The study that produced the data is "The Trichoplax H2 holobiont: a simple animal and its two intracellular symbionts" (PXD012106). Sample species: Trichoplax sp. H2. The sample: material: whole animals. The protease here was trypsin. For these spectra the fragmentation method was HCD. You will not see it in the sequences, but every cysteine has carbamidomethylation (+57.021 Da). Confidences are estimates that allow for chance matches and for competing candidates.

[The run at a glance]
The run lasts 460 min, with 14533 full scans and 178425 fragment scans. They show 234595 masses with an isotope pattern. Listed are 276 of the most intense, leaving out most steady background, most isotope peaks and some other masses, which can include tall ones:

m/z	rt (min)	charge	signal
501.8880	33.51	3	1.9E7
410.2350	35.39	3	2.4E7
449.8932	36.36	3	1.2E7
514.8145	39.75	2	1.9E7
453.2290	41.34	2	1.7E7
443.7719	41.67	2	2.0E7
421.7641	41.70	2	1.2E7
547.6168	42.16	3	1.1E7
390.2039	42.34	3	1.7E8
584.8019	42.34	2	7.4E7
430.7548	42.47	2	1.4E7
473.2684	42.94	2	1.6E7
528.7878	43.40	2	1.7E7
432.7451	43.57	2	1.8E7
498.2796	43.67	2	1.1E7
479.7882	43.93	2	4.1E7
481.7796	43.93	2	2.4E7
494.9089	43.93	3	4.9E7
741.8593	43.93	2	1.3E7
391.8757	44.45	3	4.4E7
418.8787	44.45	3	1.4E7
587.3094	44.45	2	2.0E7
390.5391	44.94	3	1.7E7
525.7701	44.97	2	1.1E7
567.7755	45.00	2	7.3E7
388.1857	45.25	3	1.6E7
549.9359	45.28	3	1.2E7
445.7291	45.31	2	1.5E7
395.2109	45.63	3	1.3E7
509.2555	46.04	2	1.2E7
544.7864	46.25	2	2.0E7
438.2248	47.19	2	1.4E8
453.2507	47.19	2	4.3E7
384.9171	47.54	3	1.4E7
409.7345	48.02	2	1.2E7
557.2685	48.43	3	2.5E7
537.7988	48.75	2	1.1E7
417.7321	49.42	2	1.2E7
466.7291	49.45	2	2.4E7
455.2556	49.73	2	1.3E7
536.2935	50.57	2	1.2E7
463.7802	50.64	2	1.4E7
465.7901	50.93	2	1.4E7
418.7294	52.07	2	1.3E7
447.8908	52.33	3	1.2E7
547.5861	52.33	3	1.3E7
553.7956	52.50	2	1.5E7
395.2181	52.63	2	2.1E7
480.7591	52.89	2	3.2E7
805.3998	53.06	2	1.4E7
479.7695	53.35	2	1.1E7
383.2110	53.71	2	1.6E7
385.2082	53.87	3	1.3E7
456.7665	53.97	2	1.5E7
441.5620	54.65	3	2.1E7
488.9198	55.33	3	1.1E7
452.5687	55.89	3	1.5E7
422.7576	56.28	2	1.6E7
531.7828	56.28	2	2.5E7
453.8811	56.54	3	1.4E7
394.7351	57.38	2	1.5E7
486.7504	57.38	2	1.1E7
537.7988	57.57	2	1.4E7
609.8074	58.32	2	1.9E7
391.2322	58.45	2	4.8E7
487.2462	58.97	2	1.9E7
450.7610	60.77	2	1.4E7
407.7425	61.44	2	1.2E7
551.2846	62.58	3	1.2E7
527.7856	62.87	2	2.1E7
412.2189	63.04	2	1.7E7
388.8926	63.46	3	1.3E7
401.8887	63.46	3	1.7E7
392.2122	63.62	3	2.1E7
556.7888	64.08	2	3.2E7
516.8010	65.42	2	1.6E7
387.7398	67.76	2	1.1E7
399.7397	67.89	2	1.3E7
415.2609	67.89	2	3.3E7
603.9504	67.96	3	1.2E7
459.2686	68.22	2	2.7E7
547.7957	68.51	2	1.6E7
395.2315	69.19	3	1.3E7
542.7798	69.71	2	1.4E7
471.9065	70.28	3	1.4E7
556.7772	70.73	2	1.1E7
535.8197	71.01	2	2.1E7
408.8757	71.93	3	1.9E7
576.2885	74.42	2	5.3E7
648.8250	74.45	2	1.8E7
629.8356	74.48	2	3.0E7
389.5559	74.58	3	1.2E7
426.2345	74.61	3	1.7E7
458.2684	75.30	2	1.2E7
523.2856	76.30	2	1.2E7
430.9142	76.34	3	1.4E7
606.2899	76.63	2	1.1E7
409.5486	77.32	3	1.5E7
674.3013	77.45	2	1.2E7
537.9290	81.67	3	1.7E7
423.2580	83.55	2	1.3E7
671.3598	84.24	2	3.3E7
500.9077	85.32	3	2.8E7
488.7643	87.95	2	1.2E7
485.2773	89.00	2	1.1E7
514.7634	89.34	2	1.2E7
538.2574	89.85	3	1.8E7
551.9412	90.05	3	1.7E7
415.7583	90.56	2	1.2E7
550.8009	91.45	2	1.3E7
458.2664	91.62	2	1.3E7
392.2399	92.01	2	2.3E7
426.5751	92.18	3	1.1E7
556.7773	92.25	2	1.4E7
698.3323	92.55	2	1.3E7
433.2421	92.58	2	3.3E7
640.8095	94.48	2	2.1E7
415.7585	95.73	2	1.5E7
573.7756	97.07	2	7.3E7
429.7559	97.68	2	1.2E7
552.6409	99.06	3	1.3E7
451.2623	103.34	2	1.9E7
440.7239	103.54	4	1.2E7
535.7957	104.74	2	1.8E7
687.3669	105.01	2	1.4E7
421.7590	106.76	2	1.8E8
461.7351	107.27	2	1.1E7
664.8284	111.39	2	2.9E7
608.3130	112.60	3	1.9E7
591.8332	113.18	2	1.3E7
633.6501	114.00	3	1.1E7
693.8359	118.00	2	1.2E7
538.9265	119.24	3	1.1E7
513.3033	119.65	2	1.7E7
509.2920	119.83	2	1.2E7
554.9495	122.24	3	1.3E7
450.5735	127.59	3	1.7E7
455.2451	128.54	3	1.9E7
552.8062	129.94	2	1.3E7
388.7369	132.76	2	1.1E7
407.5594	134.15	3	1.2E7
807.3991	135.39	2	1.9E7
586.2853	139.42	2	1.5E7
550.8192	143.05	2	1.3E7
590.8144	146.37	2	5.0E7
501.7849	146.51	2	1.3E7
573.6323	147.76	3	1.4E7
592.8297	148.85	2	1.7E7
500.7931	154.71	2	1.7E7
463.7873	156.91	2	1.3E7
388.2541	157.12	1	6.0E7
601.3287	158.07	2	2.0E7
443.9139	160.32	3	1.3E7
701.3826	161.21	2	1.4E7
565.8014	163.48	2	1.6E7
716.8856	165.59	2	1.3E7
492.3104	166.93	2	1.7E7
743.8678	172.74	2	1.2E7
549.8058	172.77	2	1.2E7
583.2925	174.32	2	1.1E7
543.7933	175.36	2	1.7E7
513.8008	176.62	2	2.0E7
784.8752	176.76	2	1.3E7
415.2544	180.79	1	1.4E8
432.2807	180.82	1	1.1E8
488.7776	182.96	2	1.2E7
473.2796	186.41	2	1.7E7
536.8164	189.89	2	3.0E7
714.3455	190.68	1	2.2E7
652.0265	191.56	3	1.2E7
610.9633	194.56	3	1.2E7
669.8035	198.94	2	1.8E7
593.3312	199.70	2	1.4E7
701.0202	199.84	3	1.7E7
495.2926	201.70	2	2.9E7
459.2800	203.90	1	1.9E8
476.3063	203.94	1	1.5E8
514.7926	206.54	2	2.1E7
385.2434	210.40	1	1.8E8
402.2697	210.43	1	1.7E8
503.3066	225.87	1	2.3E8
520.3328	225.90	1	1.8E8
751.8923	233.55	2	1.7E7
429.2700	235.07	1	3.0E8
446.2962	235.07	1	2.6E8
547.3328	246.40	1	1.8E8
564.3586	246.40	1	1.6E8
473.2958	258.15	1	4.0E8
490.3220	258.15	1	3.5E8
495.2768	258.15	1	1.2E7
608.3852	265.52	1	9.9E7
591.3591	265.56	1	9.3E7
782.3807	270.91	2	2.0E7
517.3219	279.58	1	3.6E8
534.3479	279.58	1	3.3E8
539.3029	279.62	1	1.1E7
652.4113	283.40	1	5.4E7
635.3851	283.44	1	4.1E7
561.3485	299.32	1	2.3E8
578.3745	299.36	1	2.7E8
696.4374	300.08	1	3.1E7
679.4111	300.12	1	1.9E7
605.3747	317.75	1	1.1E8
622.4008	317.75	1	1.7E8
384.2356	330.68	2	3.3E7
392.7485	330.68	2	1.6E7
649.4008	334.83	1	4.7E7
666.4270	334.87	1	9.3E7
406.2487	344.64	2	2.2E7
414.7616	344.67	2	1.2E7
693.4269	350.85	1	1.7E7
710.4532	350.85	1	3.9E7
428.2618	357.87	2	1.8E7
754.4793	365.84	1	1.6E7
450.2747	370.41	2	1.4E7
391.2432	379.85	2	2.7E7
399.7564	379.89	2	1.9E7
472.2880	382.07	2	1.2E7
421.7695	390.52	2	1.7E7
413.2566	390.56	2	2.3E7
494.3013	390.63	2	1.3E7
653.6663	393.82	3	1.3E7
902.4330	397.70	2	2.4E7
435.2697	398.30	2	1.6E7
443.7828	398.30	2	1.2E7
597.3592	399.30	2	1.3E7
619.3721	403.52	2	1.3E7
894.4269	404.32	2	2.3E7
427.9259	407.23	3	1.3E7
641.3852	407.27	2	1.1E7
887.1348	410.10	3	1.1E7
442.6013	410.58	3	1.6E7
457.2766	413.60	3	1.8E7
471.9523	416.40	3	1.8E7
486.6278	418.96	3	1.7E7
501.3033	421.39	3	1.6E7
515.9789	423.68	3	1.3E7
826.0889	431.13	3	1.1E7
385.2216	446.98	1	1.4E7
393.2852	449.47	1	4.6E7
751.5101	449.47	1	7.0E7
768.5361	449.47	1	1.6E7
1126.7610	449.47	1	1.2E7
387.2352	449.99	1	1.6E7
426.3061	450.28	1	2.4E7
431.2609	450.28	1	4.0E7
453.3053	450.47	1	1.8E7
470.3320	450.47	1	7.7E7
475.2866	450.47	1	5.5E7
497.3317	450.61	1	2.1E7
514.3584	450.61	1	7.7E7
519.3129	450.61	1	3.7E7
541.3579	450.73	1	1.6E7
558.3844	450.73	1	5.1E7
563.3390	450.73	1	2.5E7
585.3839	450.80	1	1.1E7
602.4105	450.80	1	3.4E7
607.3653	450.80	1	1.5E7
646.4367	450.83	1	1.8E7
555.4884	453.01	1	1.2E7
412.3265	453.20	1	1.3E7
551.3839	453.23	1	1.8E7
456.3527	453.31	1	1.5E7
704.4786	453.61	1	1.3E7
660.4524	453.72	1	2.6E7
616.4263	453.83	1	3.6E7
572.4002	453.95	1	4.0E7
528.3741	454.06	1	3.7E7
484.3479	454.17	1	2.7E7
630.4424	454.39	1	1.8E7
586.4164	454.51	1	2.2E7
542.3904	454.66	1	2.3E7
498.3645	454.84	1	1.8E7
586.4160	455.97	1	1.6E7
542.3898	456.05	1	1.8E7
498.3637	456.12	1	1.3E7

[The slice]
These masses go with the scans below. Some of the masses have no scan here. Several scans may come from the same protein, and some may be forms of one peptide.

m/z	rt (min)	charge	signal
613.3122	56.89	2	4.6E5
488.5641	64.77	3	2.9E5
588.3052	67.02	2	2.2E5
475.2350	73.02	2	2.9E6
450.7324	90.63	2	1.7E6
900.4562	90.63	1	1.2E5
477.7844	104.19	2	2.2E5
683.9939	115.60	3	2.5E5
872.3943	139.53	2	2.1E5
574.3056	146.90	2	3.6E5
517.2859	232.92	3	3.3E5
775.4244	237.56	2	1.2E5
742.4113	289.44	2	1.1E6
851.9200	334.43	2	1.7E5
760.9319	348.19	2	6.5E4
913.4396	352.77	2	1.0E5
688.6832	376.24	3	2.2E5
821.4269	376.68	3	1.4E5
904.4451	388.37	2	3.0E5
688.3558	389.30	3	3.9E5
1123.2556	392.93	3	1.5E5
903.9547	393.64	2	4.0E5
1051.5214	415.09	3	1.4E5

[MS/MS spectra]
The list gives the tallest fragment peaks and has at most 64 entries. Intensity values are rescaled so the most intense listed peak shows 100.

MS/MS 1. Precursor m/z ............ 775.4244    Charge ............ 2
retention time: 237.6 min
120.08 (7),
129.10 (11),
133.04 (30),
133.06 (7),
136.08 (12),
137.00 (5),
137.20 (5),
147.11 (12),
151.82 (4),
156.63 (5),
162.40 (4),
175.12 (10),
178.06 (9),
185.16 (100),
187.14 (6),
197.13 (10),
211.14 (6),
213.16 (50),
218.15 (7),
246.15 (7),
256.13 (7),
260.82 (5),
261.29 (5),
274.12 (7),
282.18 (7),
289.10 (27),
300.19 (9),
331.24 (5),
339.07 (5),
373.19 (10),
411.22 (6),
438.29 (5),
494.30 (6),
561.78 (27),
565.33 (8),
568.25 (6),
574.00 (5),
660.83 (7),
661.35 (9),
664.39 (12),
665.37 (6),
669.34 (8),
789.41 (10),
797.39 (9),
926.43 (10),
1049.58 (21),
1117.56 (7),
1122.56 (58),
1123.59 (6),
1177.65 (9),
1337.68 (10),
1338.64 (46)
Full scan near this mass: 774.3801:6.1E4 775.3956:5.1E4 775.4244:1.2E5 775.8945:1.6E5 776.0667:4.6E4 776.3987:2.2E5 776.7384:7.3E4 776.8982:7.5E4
Candidate: VLCQSNAIVAYLAK (confident)
Source protein: Uncharacterized protein (TRIADDRAFT_63110, B3RW74, Trichoplax adhaerens)
Matched peaks:
129.10 → y1-H2O
133.04 → immonium C(cam)
136.08 → immonium Y
147.11 → y1
185.16 → a2
213.16 → b2
218.15 → y2
274.12 → int(LC)
289.10 → int(CQ)
331.24 → y3
373.19 → b3
494.30 → y4
565.33 → y5
660.83 → y12-NH3++
664.39 → y6
669.34 → y12++
1049.58 → y10
1177.65 → y11
1337.68 → y12
Likely co-fragmented peptide: IVSEPVEFAQEFR [z=2] - y1 175.12, b3 300.19, y6 797.39, y7 926.43, y9 1122.56

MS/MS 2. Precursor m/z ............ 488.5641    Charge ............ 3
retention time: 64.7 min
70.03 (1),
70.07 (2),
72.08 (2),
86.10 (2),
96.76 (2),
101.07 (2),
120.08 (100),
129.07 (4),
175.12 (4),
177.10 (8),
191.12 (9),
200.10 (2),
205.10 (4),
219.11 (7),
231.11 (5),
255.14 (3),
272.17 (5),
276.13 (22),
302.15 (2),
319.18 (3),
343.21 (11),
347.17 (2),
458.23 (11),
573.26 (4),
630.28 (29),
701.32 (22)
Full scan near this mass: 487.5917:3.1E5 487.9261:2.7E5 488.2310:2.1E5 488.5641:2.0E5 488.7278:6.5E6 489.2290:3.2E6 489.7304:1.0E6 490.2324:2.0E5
Candidate: no confident match

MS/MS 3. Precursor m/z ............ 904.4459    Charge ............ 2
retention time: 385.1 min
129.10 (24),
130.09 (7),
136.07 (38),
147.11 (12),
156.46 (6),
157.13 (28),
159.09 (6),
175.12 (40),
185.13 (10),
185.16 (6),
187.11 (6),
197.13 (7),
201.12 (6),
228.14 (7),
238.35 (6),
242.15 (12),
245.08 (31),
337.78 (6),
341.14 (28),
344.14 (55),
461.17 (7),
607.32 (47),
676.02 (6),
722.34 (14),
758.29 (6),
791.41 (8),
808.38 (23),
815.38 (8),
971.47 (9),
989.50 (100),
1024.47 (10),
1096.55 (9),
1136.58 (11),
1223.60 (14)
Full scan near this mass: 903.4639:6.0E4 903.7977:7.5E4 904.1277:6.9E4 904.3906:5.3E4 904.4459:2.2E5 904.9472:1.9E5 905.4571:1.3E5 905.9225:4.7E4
Candidate: EDVLQSFPGLN[+0.9840]GLFDR (confident)
Source protein: Uncharacterized protein (TRIADDRAFT_63110, B3RW74, Trichoplax adhaerens)
Matched peaks:
175.12 → y1
242.15 → int(LQ)
245.08 → b2
344.14 → b3
607.32 → y5
722.34 → y6
989.50 → y9
1223.60 → y11

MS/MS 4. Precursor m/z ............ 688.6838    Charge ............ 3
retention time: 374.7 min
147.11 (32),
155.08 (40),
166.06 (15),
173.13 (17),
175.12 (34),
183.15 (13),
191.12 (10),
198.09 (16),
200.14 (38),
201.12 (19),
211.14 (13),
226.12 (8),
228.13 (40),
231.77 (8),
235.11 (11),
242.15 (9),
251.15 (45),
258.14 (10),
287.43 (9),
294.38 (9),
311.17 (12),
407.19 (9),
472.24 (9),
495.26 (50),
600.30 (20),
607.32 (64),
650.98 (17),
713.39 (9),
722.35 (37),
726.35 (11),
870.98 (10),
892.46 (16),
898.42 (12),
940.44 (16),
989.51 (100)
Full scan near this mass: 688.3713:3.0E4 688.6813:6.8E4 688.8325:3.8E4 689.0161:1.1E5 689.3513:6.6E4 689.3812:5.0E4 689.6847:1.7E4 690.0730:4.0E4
Relative to scan 3, the neutral mass is about 256.15 Da heavier. Recurring here: that scan's y1, y5, y6 and y9. Shifted by that mass: scan 3's b3 to 600.30 (b6 here).
Candidate: GAKEDVLQSFPGLN[+0.9840]GLFDR (probable)
Source protein: Uncharacterized protein (TRIADDRAFT_63110, B3RW74, Trichoplax adhaerens)
Matched peaks:
155.08 → int(PG)
175.12 → y1
200.14 → int(AK)
235.11 → int(SF)
495.26 → y9++
600.30 → b6
607.32 → y5
713.39 → b7
722.35 → y6
892.46 → y8
989.51 → y9

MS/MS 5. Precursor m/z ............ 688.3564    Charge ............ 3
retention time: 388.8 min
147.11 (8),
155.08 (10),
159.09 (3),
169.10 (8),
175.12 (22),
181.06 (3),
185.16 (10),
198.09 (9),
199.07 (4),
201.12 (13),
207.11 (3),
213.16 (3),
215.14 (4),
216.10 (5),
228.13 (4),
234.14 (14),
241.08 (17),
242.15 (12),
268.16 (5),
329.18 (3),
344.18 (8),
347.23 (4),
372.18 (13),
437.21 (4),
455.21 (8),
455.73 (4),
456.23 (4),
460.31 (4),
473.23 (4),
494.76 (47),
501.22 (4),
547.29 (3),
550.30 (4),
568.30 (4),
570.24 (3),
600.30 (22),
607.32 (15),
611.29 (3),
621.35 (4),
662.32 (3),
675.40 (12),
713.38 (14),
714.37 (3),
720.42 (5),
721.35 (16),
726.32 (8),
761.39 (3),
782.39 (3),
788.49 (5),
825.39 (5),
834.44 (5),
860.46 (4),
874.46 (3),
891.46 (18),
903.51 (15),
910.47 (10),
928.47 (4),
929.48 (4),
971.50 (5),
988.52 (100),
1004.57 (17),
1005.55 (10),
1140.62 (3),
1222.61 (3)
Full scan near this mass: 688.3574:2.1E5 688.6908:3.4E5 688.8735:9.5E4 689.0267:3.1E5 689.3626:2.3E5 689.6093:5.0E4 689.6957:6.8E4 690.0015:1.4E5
Relative to scan 4, the neutral mass is about 0.98 Da lighter. Shared peaks include that scan's b6, b7, y1 and y5. Shifted by that mass, divided by the ion's charge: that scan's y6 to 721.35, y8 to 891.46, y9 to 988.52, y9++ to 494.76.
Candidate: GAKEDVLQSFPGLNGLFDR (confident)
Source protein: Uncharacterized protein (TRIADDRAFT_63110, B3RW74, Trichoplax adhaerens)
Matched peaks:
155.08 → int(PG)
175.12 → y1
185.16 → int(VL-CO)
198.09 → int(QS-H2O)
213.16 → int(VL)
216.10 → int(QS)
228.13 → int(LN)
242.15 → int(LQ)
268.16 → int(PGL)
329.18 → int(AKE)
437.21 → y3
455.73 → b9-H2O++
456.23 → b9-NH3++
494.76 → y9++
550.30 → y4
568.30 → y10++
600.30 → b6
607.32 → y5
713.38 → b7
721.35 → y6
834.44 → y7
891.46 → y8
910.47 → b9-H2O
928.47 → b9
929.48 → b9 M+1
971.50 → y9-NH3
988.52 → y9
1222.61 → y11

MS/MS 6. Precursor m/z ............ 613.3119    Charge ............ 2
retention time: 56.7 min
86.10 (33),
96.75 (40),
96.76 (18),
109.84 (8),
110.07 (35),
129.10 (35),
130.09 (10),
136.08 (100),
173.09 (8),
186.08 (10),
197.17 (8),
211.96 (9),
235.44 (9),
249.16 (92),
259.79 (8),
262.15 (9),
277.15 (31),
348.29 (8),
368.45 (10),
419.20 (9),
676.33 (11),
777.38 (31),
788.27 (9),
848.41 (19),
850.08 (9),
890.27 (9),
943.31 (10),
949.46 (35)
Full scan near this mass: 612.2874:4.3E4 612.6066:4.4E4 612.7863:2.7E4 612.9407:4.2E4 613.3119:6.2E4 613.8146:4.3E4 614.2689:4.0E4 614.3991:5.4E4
Candidate: YLTATNQATSR (confident)
Source protein: CD109 antigen (TRIADDRAFT_55768, B3RVT5, Trichoplax adhaerens)
Matched peaks:
86.10 → immonium L/I
136.08 → immonium Y
173.09 → int(TA)
249.16 → a2
262.15 → y2
277.15 → b2
676.33 → y6
777.38 → y7
848.41 → y8
949.46 → y9

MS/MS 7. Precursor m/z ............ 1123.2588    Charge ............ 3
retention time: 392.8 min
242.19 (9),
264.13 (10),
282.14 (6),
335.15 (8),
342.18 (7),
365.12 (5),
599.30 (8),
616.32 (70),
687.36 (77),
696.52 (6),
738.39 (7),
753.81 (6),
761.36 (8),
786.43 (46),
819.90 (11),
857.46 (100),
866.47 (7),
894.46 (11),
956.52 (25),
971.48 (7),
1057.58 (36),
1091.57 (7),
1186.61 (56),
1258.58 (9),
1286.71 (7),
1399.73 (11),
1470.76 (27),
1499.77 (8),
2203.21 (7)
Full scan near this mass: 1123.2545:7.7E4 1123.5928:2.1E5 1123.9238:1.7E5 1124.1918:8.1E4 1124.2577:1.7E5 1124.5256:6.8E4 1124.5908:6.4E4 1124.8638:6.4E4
Candidate: LKPPFPADIGVFGCPTTVANVETVAVAPAICR (probable)
Source protein: NADH dehydrogenase [ubiquinone] flavoprotein 1, mitochondrial (TRIADDRAFT_28664, B3S4B4, Trichoplax adhaerens)
Matched peaks:
242.19 → b2
335.15 → y2
342.18 → int(PPF)
365.12 → int(FGC)
599.30 → y5-NH3
616.32 → y5
687.36 → y6
786.43 → y7
857.46 → y8
866.47 → b8
956.52 → y9
1057.58 → y10
1091.57 → b21++
1186.61 → y11
1399.73 → y13
1470.76 → y14
1499.77 → b14

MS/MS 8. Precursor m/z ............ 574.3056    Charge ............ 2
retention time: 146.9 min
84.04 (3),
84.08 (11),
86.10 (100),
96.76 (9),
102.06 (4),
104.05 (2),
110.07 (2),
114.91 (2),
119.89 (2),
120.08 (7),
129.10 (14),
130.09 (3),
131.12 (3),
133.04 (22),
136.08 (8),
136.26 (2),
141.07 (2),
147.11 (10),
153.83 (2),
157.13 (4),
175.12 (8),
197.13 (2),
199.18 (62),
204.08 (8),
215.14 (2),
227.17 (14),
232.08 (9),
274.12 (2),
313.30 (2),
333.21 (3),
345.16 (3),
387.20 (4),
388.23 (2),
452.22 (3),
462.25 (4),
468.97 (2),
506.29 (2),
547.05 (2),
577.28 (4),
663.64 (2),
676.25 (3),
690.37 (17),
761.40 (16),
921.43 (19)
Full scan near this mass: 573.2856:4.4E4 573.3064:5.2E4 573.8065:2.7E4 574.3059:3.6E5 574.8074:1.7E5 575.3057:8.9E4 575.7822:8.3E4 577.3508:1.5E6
Candidate: LLCAIDESVK (confident)
Source protein: AD domain-containing protein (TRIADDRAFT_63807, B3RQN9, Trichoplax adhaerens)
Matched peaks:
84.04 → immonium E-H2O
84.08 → immonium K-NH3
86.10 → immonium L/I
102.06 → immonium E
129.10 → y1-H2O
130.09 → y1-NH3
133.04 → immonium C(cam)
147.11 → y1
199.18 → a2
204.08 → int(CA-CO)
227.17 → b2
232.08 → int(CA)
274.12 → int(LC)
333.21 → y3
345.16 → int(LCA)
387.20 → b3
452.22 → y8-H2O++
462.25 → y4
577.28 → y5
690.37 → y6
761.40 → y7
921.43 → y8

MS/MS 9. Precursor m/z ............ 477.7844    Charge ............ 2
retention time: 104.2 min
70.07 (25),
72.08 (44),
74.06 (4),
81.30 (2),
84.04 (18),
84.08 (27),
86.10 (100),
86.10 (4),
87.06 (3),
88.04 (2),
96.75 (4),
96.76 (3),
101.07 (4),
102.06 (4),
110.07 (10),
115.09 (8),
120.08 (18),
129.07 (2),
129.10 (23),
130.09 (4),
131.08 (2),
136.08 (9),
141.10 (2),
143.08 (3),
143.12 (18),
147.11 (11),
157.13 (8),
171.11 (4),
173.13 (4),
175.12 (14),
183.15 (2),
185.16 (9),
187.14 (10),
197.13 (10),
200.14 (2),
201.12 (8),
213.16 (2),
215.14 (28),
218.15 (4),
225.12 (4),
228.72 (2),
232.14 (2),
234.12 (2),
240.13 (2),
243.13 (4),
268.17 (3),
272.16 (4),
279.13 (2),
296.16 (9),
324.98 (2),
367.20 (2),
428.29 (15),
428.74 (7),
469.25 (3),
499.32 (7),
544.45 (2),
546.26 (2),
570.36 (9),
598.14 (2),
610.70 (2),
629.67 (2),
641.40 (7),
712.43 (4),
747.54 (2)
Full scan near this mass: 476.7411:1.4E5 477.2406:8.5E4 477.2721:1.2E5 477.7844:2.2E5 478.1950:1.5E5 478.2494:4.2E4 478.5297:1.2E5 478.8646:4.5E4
Candidate: ELAAAAPIAK (confident)
Source protein: CD109 antigen (TRIADDRAFT_55768, B3RVT5, Trichoplax adhaerens)
Matched peaks:
70.07 → immonium P
84.04 → immonium E-H2O
84.08 → immonium K-NH3
86.10 → immonium L/I
102.06 → a1
115.09 → int(AA-CO)
129.10 → y1-H2O
130.09 → y1-NH3
143.08 → int(AA)
147.11 → y1
200.14 → y2-H2O
201.12 → y2-NH3
215.14 → a2
218.15 → y2
225.12 → b2-H2O
240.13 → int(AAP)
243.13 → b2
296.16 → b3-H2O
367.20 → b4-H2O
428.29 → y4
499.32 → y5
570.36 → y6
641.40 → y7
712.43 → y8

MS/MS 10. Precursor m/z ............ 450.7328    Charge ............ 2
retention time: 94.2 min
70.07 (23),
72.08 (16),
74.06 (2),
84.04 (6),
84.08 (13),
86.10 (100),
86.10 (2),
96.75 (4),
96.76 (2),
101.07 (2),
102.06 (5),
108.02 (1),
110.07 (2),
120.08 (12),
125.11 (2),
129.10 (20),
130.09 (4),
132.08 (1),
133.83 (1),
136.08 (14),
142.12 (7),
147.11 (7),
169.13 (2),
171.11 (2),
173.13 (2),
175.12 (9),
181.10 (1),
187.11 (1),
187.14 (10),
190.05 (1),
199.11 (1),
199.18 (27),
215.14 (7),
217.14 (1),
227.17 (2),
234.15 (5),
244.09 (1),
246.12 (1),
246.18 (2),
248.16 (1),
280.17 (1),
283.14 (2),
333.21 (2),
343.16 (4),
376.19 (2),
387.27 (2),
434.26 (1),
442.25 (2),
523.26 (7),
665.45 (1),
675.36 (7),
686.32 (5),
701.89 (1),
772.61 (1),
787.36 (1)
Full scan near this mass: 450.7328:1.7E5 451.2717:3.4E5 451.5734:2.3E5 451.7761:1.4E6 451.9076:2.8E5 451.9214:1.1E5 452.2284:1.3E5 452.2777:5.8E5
Candidate: LTYFNSR (confident)
Source protein: Uncharacterized protein (TRIADDRAFT_63110, B3RW74, Trichoplax adhaerens)
Matched peaks:
74.06 → immonium T
86.10 → immonium L/I
120.08 → immonium F
136.08 → immonium Y
175.12 → y1
187.14 → a2
215.14 → b2
376.19 → y3
523.26 → y4
686.32 → y5

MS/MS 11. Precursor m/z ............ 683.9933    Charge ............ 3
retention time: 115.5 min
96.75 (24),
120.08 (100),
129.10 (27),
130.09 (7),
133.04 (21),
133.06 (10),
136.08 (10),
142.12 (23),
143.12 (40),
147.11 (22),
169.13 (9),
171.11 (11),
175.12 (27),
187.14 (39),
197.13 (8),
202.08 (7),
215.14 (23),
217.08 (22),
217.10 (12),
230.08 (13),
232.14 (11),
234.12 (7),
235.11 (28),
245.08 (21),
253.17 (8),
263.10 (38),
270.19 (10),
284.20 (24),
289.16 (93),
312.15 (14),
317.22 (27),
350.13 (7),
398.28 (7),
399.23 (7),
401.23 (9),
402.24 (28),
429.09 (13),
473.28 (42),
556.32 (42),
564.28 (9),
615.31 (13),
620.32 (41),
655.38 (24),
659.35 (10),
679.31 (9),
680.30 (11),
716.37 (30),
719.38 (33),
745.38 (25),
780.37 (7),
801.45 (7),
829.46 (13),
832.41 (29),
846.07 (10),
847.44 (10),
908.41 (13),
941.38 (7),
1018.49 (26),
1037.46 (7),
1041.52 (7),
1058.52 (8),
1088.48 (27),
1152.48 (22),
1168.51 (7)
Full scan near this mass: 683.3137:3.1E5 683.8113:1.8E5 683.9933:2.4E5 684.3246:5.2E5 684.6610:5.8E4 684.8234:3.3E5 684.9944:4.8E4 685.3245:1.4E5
Candidate: IREPYGINDCSGNEQGLK (confident)
Source protein: AD domain-containing protein (TRIADDRAFT_63807, B3RQN9, Trichoplax adhaerens)
Matched peaks:
129.10 → y1-H2O
130.09 → y1-NH3
133.04 → immonium C(cam)
136.08 → immonium Y
147.11 → y1
253.17 → b2-NH3
270.19 → b2
317.22 → y3
399.23 → b3
659.35 → b5
716.37 → b6
745.38 → y7
829.46 → b7
832.41 → y8
1058.52 → b9
Likely co-fragmented peptide: FDSGNQVM[+15.9949]AIGGR [z=2] - y1 175.12, y2 232.14, b2 263.10, y3 289.16, b3 350.13, y4 402.24, y5 473.28, y6 620.32, y8 847.44

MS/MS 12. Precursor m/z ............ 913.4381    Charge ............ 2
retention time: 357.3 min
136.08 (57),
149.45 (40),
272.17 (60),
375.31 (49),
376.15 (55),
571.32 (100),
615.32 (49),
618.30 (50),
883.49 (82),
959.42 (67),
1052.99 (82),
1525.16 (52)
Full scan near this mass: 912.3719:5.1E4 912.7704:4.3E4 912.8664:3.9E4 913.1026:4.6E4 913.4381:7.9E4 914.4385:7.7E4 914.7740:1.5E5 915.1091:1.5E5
Candidate: no peptide assigned

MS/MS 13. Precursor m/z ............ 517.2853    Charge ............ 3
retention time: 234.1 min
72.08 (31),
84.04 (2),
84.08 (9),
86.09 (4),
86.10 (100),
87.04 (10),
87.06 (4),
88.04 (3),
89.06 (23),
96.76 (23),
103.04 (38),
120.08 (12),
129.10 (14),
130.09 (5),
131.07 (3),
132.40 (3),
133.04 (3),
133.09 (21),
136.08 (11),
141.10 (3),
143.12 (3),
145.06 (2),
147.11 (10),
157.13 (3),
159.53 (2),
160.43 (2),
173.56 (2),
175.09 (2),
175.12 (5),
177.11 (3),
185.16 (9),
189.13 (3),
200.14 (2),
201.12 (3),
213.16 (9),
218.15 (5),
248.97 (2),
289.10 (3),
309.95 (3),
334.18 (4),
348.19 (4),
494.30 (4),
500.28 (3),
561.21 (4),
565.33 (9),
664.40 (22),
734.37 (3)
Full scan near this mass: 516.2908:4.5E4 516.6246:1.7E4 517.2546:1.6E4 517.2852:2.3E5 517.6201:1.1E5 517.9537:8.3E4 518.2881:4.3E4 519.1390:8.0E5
Same neutral mass as scan 1, in a different charge state, but 3 min earlier. Shared peaks include scan 1's b2, y1, y2, y4, y5 and y6.
Candidate: VLCQSNAIVAYLAK (probable)
Source protein: Uncharacterized protein (TRIADDRAFT_63110, B3RW74, Trichoplax adhaerens)
Matched peaks:
72.08 → immonium V
84.04 → immonium Q-NH3
84.08 → immonium K-NH3
86.10 → immonium L/I
87.06 → immonium N
129.10 → y1-H2O
130.09 → y1-NH3
133.04 → immonium C(cam)
136.08 → immonium Y
147.11 → y1
185.16 → a2
200.14 → y2-H2O
201.12 → y2-NH3
213.16 → b2
218.15 → y2
289.10 → int(CQ)
334.18 → int(VAY)
348.19 → int(AYL)
494.30 → y4
565.33 → y5
664.40 → y6

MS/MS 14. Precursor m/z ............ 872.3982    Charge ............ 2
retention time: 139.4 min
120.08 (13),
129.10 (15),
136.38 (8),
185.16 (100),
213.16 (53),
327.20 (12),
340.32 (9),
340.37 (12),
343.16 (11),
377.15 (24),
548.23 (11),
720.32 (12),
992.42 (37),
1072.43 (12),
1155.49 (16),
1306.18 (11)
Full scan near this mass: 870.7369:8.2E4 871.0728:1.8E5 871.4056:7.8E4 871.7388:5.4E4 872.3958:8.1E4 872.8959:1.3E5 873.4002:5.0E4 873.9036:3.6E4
Candidate: VLNDFYSGQTANKDGD (probable)
Source protein: AD domain-containing protein (TRIADDRAFT_63807, B3RQN9, Trichoplax adhaerens)
Matched peaks:
120.08 → immonium F
185.16 → a2
213.16 → b2
327.20 → b3
343.16 → int(LND)
377.15 → int(NDF)
548.23 → y5
720.32 → y7
992.42 → y10
1155.49 → y11

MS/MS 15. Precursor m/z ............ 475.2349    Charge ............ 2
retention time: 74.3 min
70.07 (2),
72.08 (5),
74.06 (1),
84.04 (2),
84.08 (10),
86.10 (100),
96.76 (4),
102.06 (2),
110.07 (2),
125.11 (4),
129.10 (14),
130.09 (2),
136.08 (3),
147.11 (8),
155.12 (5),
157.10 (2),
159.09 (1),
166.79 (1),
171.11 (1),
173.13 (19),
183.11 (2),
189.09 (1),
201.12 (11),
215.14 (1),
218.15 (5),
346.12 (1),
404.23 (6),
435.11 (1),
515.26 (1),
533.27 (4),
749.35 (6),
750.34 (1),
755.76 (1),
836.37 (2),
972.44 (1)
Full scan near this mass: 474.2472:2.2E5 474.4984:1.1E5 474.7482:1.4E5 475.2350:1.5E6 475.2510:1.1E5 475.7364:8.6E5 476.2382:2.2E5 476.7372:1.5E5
Candidate: LSSEEWAK (confident)
Source protein: Uncharacterized protein (TRIADDRAFT_63110, B3RW74, Trichoplax adhaerens)
Matched peaks:
84.04 → immonium E-H2O
84.08 → immonium K-NH3
86.10 → immonium L/I
102.06 → immonium E
129.10 → y1-H2O
130.09 → y1-NH3
147.11 → y1
159.09 → immonium W
173.13 → a2
183.11 → b2-H2O
201.12 → b2
218.15 → y2
346.12 → int(SEE)
404.23 → y3
515.26 → y4-H2O
533.27 → y4
749.35 → y6
836.37 → y7

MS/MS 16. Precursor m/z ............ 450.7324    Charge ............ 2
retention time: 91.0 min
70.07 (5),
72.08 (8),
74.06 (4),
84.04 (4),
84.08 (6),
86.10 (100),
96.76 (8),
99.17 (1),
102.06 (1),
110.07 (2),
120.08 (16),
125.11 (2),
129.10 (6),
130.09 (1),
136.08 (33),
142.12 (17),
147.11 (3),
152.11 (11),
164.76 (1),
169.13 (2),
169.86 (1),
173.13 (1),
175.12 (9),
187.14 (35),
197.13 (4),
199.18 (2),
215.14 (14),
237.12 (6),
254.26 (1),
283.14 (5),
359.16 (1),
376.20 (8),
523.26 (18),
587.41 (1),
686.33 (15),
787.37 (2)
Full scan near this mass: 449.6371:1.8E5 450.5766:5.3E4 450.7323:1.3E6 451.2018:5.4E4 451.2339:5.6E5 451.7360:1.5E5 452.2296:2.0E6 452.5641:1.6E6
Same precursor as scan 10, but 3 min earlier. Shared peaks include that scan's b2, y1, y3, y4 and y5.
Candidate: LTYFNSR (confident)
Source protein: Uncharacterized protein (TRIADDRAFT_63110, B3RW74, Trichoplax adhaerens)
Matched peaks:
74.06 → immonium T
86.10 → immonium L/I
120.08 → immonium F
136.08 → immonium Y
175.12 → y1
187.14 → a2
197.13 → b2-H2O
215.14 → b2
359.16 → y3-NH3
376.20 → y3
523.26 → y4
686.33 → y5
787.37 → y6

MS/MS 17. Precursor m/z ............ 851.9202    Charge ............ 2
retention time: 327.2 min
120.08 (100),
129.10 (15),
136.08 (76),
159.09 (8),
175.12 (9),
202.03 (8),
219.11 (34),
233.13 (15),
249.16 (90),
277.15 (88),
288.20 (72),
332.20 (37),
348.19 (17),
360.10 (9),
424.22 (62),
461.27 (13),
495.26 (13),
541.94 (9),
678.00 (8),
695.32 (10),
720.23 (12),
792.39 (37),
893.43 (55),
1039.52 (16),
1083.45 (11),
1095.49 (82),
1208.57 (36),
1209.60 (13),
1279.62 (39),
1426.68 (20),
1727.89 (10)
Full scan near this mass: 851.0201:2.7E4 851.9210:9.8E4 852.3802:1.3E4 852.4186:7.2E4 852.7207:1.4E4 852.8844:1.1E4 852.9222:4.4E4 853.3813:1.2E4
Candidate: YLFALSDTPYEDLR (confident)
Source protein: Uncharacterized protein (TRIADDRAFT_63110, B3RW74, Trichoplax adhaerens)
Matched peaks:
120.08 → immonium F
136.08 → immonium Y
175.12 → y1
219.11 → int(FA)
249.16 → a2
277.15 → b2
288.20 → y2
332.20 → int(LFA)
424.22 → b3
495.26 → b4
792.39 → y6
893.43 → y7
1095.49 → y9
1208.57 → y10
1279.62 → y11
1426.68 → y12

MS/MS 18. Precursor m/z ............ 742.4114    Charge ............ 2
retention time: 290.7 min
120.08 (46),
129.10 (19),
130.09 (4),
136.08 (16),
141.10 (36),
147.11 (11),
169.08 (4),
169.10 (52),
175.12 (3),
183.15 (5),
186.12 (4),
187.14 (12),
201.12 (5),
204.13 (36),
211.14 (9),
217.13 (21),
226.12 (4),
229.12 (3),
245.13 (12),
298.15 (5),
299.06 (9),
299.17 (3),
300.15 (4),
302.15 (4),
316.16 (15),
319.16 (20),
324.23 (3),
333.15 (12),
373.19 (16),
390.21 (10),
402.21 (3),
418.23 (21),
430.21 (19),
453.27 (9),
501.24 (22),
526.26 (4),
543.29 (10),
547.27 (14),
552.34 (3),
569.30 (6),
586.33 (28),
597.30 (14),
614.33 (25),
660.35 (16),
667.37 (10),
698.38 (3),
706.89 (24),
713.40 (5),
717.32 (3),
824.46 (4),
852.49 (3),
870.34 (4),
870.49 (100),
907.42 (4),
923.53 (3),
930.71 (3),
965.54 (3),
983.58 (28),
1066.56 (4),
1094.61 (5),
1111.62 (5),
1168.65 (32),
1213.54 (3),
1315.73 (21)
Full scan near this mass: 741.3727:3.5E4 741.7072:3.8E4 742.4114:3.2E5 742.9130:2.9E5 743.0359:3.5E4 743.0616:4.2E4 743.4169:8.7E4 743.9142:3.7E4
Candidate: APFGQLPILEVDGK (confident)
Source protein: Uncharacterized protein (TRIADDRAFT_63110, B3RW74, Trichoplax adhaerens)
Matched peaks:
120.08 → immonium F
129.10 → y1-H2O
130.09 → y1-NH3
141.10 → a2
147.11 → y1
169.10 → b2
183.15 → int(LP-CO)
186.12 → y2-H2O
201.12 → int(EV-CO)
204.13 → y2
211.14 → int(LP)
217.13 → int(PF-CO)
229.12 → int(EV)
245.13 → int(PF)
298.15 → b3-H2O
299.17 → int(GQL)
302.15 → int(PFG)
316.16 → b3
319.16 → y3
324.23 → int(LPI)
333.15 → int(FGQ)
373.19 → b4
418.23 → y4
430.21 → int(PFGQ)
453.27 → int(PILE)
501.24 → b5
543.29 → int(PFGQL)
547.27 → y5
552.34 → int(PILEV)
586.33 → a6
597.30 → b6-NH3
614.33 → b6
660.35 → y6
667.37 → int(PILEVD)
698.38 → y13-NH3++
706.89 → y13++
824.46 → b8
852.49 → y8-H2O
870.49 → y8
983.58 → y9
1094.61 → y10-NH3
1111.62 → y10
1168.65 → y11
1315.73 → y12

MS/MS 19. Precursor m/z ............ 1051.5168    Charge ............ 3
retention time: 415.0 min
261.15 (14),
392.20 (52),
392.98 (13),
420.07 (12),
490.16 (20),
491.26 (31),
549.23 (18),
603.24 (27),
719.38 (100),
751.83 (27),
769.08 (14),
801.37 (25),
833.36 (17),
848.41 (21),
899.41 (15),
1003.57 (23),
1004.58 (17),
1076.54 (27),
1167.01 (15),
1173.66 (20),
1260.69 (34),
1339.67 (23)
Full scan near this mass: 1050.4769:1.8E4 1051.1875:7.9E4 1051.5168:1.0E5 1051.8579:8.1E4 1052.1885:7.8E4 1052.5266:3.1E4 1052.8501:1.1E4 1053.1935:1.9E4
Candidate: ICDDVLMDFDALQQVQSGLGTAAVIVMNK picked at isotope +1 (unlikely); else ICDDVLMDFDALQQ[+0.9840]VQSGLGTAAVIVMNK (unlikely); else ICDDVLMDFDALQ[+0.9840]QVQSGLGTAAVIVMNK (unlikely); else ICDDVLMDFDALQQVQ[+0.9840]SGLGTAAVIVMNK (unlikely)
A deamidated peptide is hard to tell from a heavier isotope of the unmodified one.
Source protein: NADH dehydrogenase [ubiquinone] flavoprotein 1, mitochondrial (TRIADDRAFT_28664, B3S4B4, Trichoplax adhaerens)
Matched peaks, assuming the first:
261.15 → y2
392.20 → y3
490.16 → int(CDDV)
491.26 → y4
603.24 → b5
1003.57 → y10
1173.66 → y12
1260.69 → y13

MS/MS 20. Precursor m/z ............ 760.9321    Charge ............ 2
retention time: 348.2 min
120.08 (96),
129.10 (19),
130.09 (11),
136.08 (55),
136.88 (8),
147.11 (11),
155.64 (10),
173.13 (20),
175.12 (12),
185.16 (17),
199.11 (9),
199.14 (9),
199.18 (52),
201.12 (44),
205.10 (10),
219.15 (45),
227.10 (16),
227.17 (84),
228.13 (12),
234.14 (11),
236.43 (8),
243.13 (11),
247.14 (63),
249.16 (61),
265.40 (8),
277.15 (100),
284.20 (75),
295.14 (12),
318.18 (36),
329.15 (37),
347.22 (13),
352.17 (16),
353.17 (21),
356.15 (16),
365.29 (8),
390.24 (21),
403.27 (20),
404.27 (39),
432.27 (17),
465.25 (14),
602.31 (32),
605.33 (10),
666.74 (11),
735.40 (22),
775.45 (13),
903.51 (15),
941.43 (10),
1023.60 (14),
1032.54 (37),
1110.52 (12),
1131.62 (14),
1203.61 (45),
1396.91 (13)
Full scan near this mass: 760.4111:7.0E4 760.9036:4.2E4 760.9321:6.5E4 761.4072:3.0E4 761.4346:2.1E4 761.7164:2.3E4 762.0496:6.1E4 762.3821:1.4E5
Candidate: IYLVEGAVSDLITK (probable)
Source protein: Uncharacterized protein (TRIADDRAFT_63110, B3RW74, Trichoplax adhaerens)
Matched peaks:
129.10 → y1-H2O
130.09 → y1-NH3
136.08 → immonium Y
147.11 → y1
228.13 → int(GAV)
249.16 → a2
277.15 → b2
390.24 → b3
775.45 → y7
903.51 → y9
1032.54 → y10
1131.62 → y11

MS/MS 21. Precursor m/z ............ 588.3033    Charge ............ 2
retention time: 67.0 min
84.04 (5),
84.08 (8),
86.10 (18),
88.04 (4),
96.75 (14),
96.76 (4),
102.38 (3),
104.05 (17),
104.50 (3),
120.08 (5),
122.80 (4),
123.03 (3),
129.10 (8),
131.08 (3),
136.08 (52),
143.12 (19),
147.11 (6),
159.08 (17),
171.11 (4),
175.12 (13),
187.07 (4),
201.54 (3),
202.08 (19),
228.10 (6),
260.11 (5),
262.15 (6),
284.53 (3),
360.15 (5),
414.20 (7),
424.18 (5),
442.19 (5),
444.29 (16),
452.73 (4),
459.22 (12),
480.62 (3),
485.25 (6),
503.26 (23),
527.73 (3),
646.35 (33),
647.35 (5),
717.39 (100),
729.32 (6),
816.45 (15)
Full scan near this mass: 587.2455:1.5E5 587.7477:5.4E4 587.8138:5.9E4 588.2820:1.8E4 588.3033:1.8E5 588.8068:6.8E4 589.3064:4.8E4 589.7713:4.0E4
Candidate: ASSNVASDAVVR (confident)
Source protein: CD109 antigen (TRIADDRAFT_55768, B3RVT5, Trichoplax adhaerens)
Matched peaks:
88.04 → immonium D
131.08 → a2
143.12 → int(VA-CO)
159.08 → b2
171.11 → int(VA)
175.12 → y1
187.07 → int(DA)
202.08 → int(SN)
228.10 → b3-H2O
360.15 → b4
442.19 → b5-NH3
444.29 → y4
459.22 → b5
646.35 → y6
717.39 → y7
816.45 → y8

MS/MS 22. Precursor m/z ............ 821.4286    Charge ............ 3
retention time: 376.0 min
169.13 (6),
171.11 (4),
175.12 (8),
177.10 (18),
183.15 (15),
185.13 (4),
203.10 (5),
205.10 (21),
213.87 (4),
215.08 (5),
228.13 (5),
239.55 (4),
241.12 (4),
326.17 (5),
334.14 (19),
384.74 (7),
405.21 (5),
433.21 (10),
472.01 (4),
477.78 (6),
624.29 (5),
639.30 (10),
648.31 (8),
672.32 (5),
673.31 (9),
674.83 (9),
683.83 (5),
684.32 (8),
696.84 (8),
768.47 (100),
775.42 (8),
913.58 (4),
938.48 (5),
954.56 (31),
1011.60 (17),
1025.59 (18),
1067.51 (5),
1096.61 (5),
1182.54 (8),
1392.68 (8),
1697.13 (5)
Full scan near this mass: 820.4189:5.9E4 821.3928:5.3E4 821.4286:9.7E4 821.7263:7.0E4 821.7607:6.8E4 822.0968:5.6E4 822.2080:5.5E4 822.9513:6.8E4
Candidate: QIEGHTICALGDAAAWPVQGLVR (probable)
Source protein: NADH dehydrogenase [ubiquinone] flavoprotein 1, mitochondrial (TRIADDRAFT_28664, B3S4B4, Trichoplax adhaerens)
Matched peaks:
171.11 → int(LG)
175.12 → y1
185.13 → int(AL)
228.13 → int(VQ)
384.74 → y7++
477.78 → y8++
639.30 → b12-H2O++
648.31 → b12++
674.83 → b13-H2O++
683.83 → b13++
768.47 → y7
954.56 → y8
1025.59 → y9
1096.61 → y10

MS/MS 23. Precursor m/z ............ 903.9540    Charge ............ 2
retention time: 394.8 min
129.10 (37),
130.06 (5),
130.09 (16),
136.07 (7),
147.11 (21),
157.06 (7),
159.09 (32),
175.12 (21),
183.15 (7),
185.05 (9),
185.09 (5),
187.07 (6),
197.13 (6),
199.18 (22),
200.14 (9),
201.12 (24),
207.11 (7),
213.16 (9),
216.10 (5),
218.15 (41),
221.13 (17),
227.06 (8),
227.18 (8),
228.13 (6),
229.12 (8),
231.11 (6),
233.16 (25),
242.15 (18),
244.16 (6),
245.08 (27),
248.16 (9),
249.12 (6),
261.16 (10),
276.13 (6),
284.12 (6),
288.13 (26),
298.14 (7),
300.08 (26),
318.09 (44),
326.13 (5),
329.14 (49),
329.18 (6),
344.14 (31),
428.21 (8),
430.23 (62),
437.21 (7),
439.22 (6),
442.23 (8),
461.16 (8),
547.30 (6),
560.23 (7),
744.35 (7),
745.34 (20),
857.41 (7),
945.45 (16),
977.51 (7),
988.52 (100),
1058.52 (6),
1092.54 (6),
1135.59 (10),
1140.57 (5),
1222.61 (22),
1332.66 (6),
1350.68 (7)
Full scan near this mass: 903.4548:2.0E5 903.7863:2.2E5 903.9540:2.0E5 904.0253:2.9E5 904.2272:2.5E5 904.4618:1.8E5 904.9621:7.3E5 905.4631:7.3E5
Compared with scan 3, this peptide measures about 0.98 Da lighter. Shared peaks include scan 3's b2, b3 and y1. Moved by the same mass: scan 3's y9 to 988.52, y11 to 1222.61.
Candidate: EDVLQSFPGLNGLFDR (confident)
Source protein: Uncharacterized protein (TRIADDRAFT_63110, B3RW74, Trichoplax adhaerens)
Matched peaks:
175.12 → y1
227.06 → b2-H2O
245.08 → b2
326.13 → b3-H2O
329.18 → int(LQS)
344.14 → b3
437.21 → y3
439.22 → b4-H2O
988.52 → y9
1135.59 → y10
1222.61 → y11
1332.66 → y12-H2O
1350.68 → y12

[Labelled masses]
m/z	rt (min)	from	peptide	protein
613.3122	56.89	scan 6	YLTATNQATSR	CD109 antigen (B3RVT5)
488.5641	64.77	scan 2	unassigned	-
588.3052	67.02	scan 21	ASSNVASDAVVR	CD109 antigen (B3RVT5)
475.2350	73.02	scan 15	LSSEEWAK	Uncharacterized protein (B3RW74)
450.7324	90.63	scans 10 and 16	LTYFNSR	Uncharacterized protein (B3RW74)
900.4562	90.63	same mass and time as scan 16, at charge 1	LTYFNSR	Uncharacterized protein (B3RW74)
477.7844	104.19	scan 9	ELAAAAPIAK	CD109 antigen (B3RVT5)
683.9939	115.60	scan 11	IREPYGINDCSGNEQGLK	AD domain-containing protein (B3RQN9)
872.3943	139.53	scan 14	VLNDFYSGQTANKDGD	AD domain-containing protein (B3RQN9)
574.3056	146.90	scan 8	LLCAIDESVK	AD domain-containing protein (B3RQN9)
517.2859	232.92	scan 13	VLCQSNAIVAYLAK	Uncharacterized protein (B3RW74)
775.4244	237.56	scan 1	VLCQSNAIVAYLAK	Uncharacterized protein (B3RW74)
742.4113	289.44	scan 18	APFGQLPILEVDGK	Uncharacterized protein (B3RW74)
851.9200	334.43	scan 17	YLFALSDTPYEDLR	Uncharacterized protein (B3RW74)
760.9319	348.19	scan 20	IYLVEGAVSDLITK	Uncharacterized protein (B3RW74)
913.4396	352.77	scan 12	unassigned	-
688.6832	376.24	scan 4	GAKEDVLQSFPGLN[+0.9840]GLFDR	Uncharacterized protein (B3RW74)
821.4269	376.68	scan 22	QIEGHTICALGDAAAWPVQGLVR	NADH dehydrogenase [ubiquinone] flavoprotein 1, mitochondrial (B3S4B4)
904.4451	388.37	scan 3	EDVLQSFPGLN[+0.9840]GLFDR	Uncharacterized protein (B3RW74)
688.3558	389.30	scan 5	GAKEDVLQSFPGLNGLFDR	Uncharacterized protein (B3RW74)
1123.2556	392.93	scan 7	LKPPFPADIGVFGCPTTVANVETVAVAPAICR	NADH dehydrogenase [ubiquinone] flavoprotein 1, mitochondrial (B3S4B4)
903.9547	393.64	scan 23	EDVLQSFPGLNGLFDR	Uncharacterized protein (B3RW74)
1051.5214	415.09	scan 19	ICDDVLMDFDALQQVQSGLGTAAVIVMNK picked at isotope +1 (uncertain)	NADH dehydrogenase [ubiquinone] flavoprotein 1, mitochondrial (B3S4B4)

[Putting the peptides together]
- Scans 1, 3, 4, 5, 10, 13, 15, 16, 17, 18, 20 and 23: 8 peptides of Uncharacterized protein (TRIADDRAFT_63110, B3RW74, Trichoplax adhaerens). These scans cover residues 6-12, 20-41, 48-75, 90-103 and 168-186 of its 205 residues.
- Scans 6, 9 and 21: 3 peptides of CD109 antigen (TRIADDRAFT_55768, B3RVT5, Trichoplax adhaerens). These scans cover residues 768-779, 868-878 and 1095-1104 of its 1373 residues.
- Scans 7, 19 and 22: 3 peptides of NADH dehydrogenase [ubiquinone] flavoprotein 1, mitochondrial (TRIADDRAFT_28664, B3S4B4, Trichoplax adhaerens). These scans cover residues 191-222, 308-336 and 395-417 of its 442 residues.
- Scans 8, 11 and 14: 3 peptides of AD domain-containing protein (TRIADDRAFT_63807, B3RQN9, Trichoplax adhaerens). These scans cover residues 143-170 and 175-190 of its 190 residues.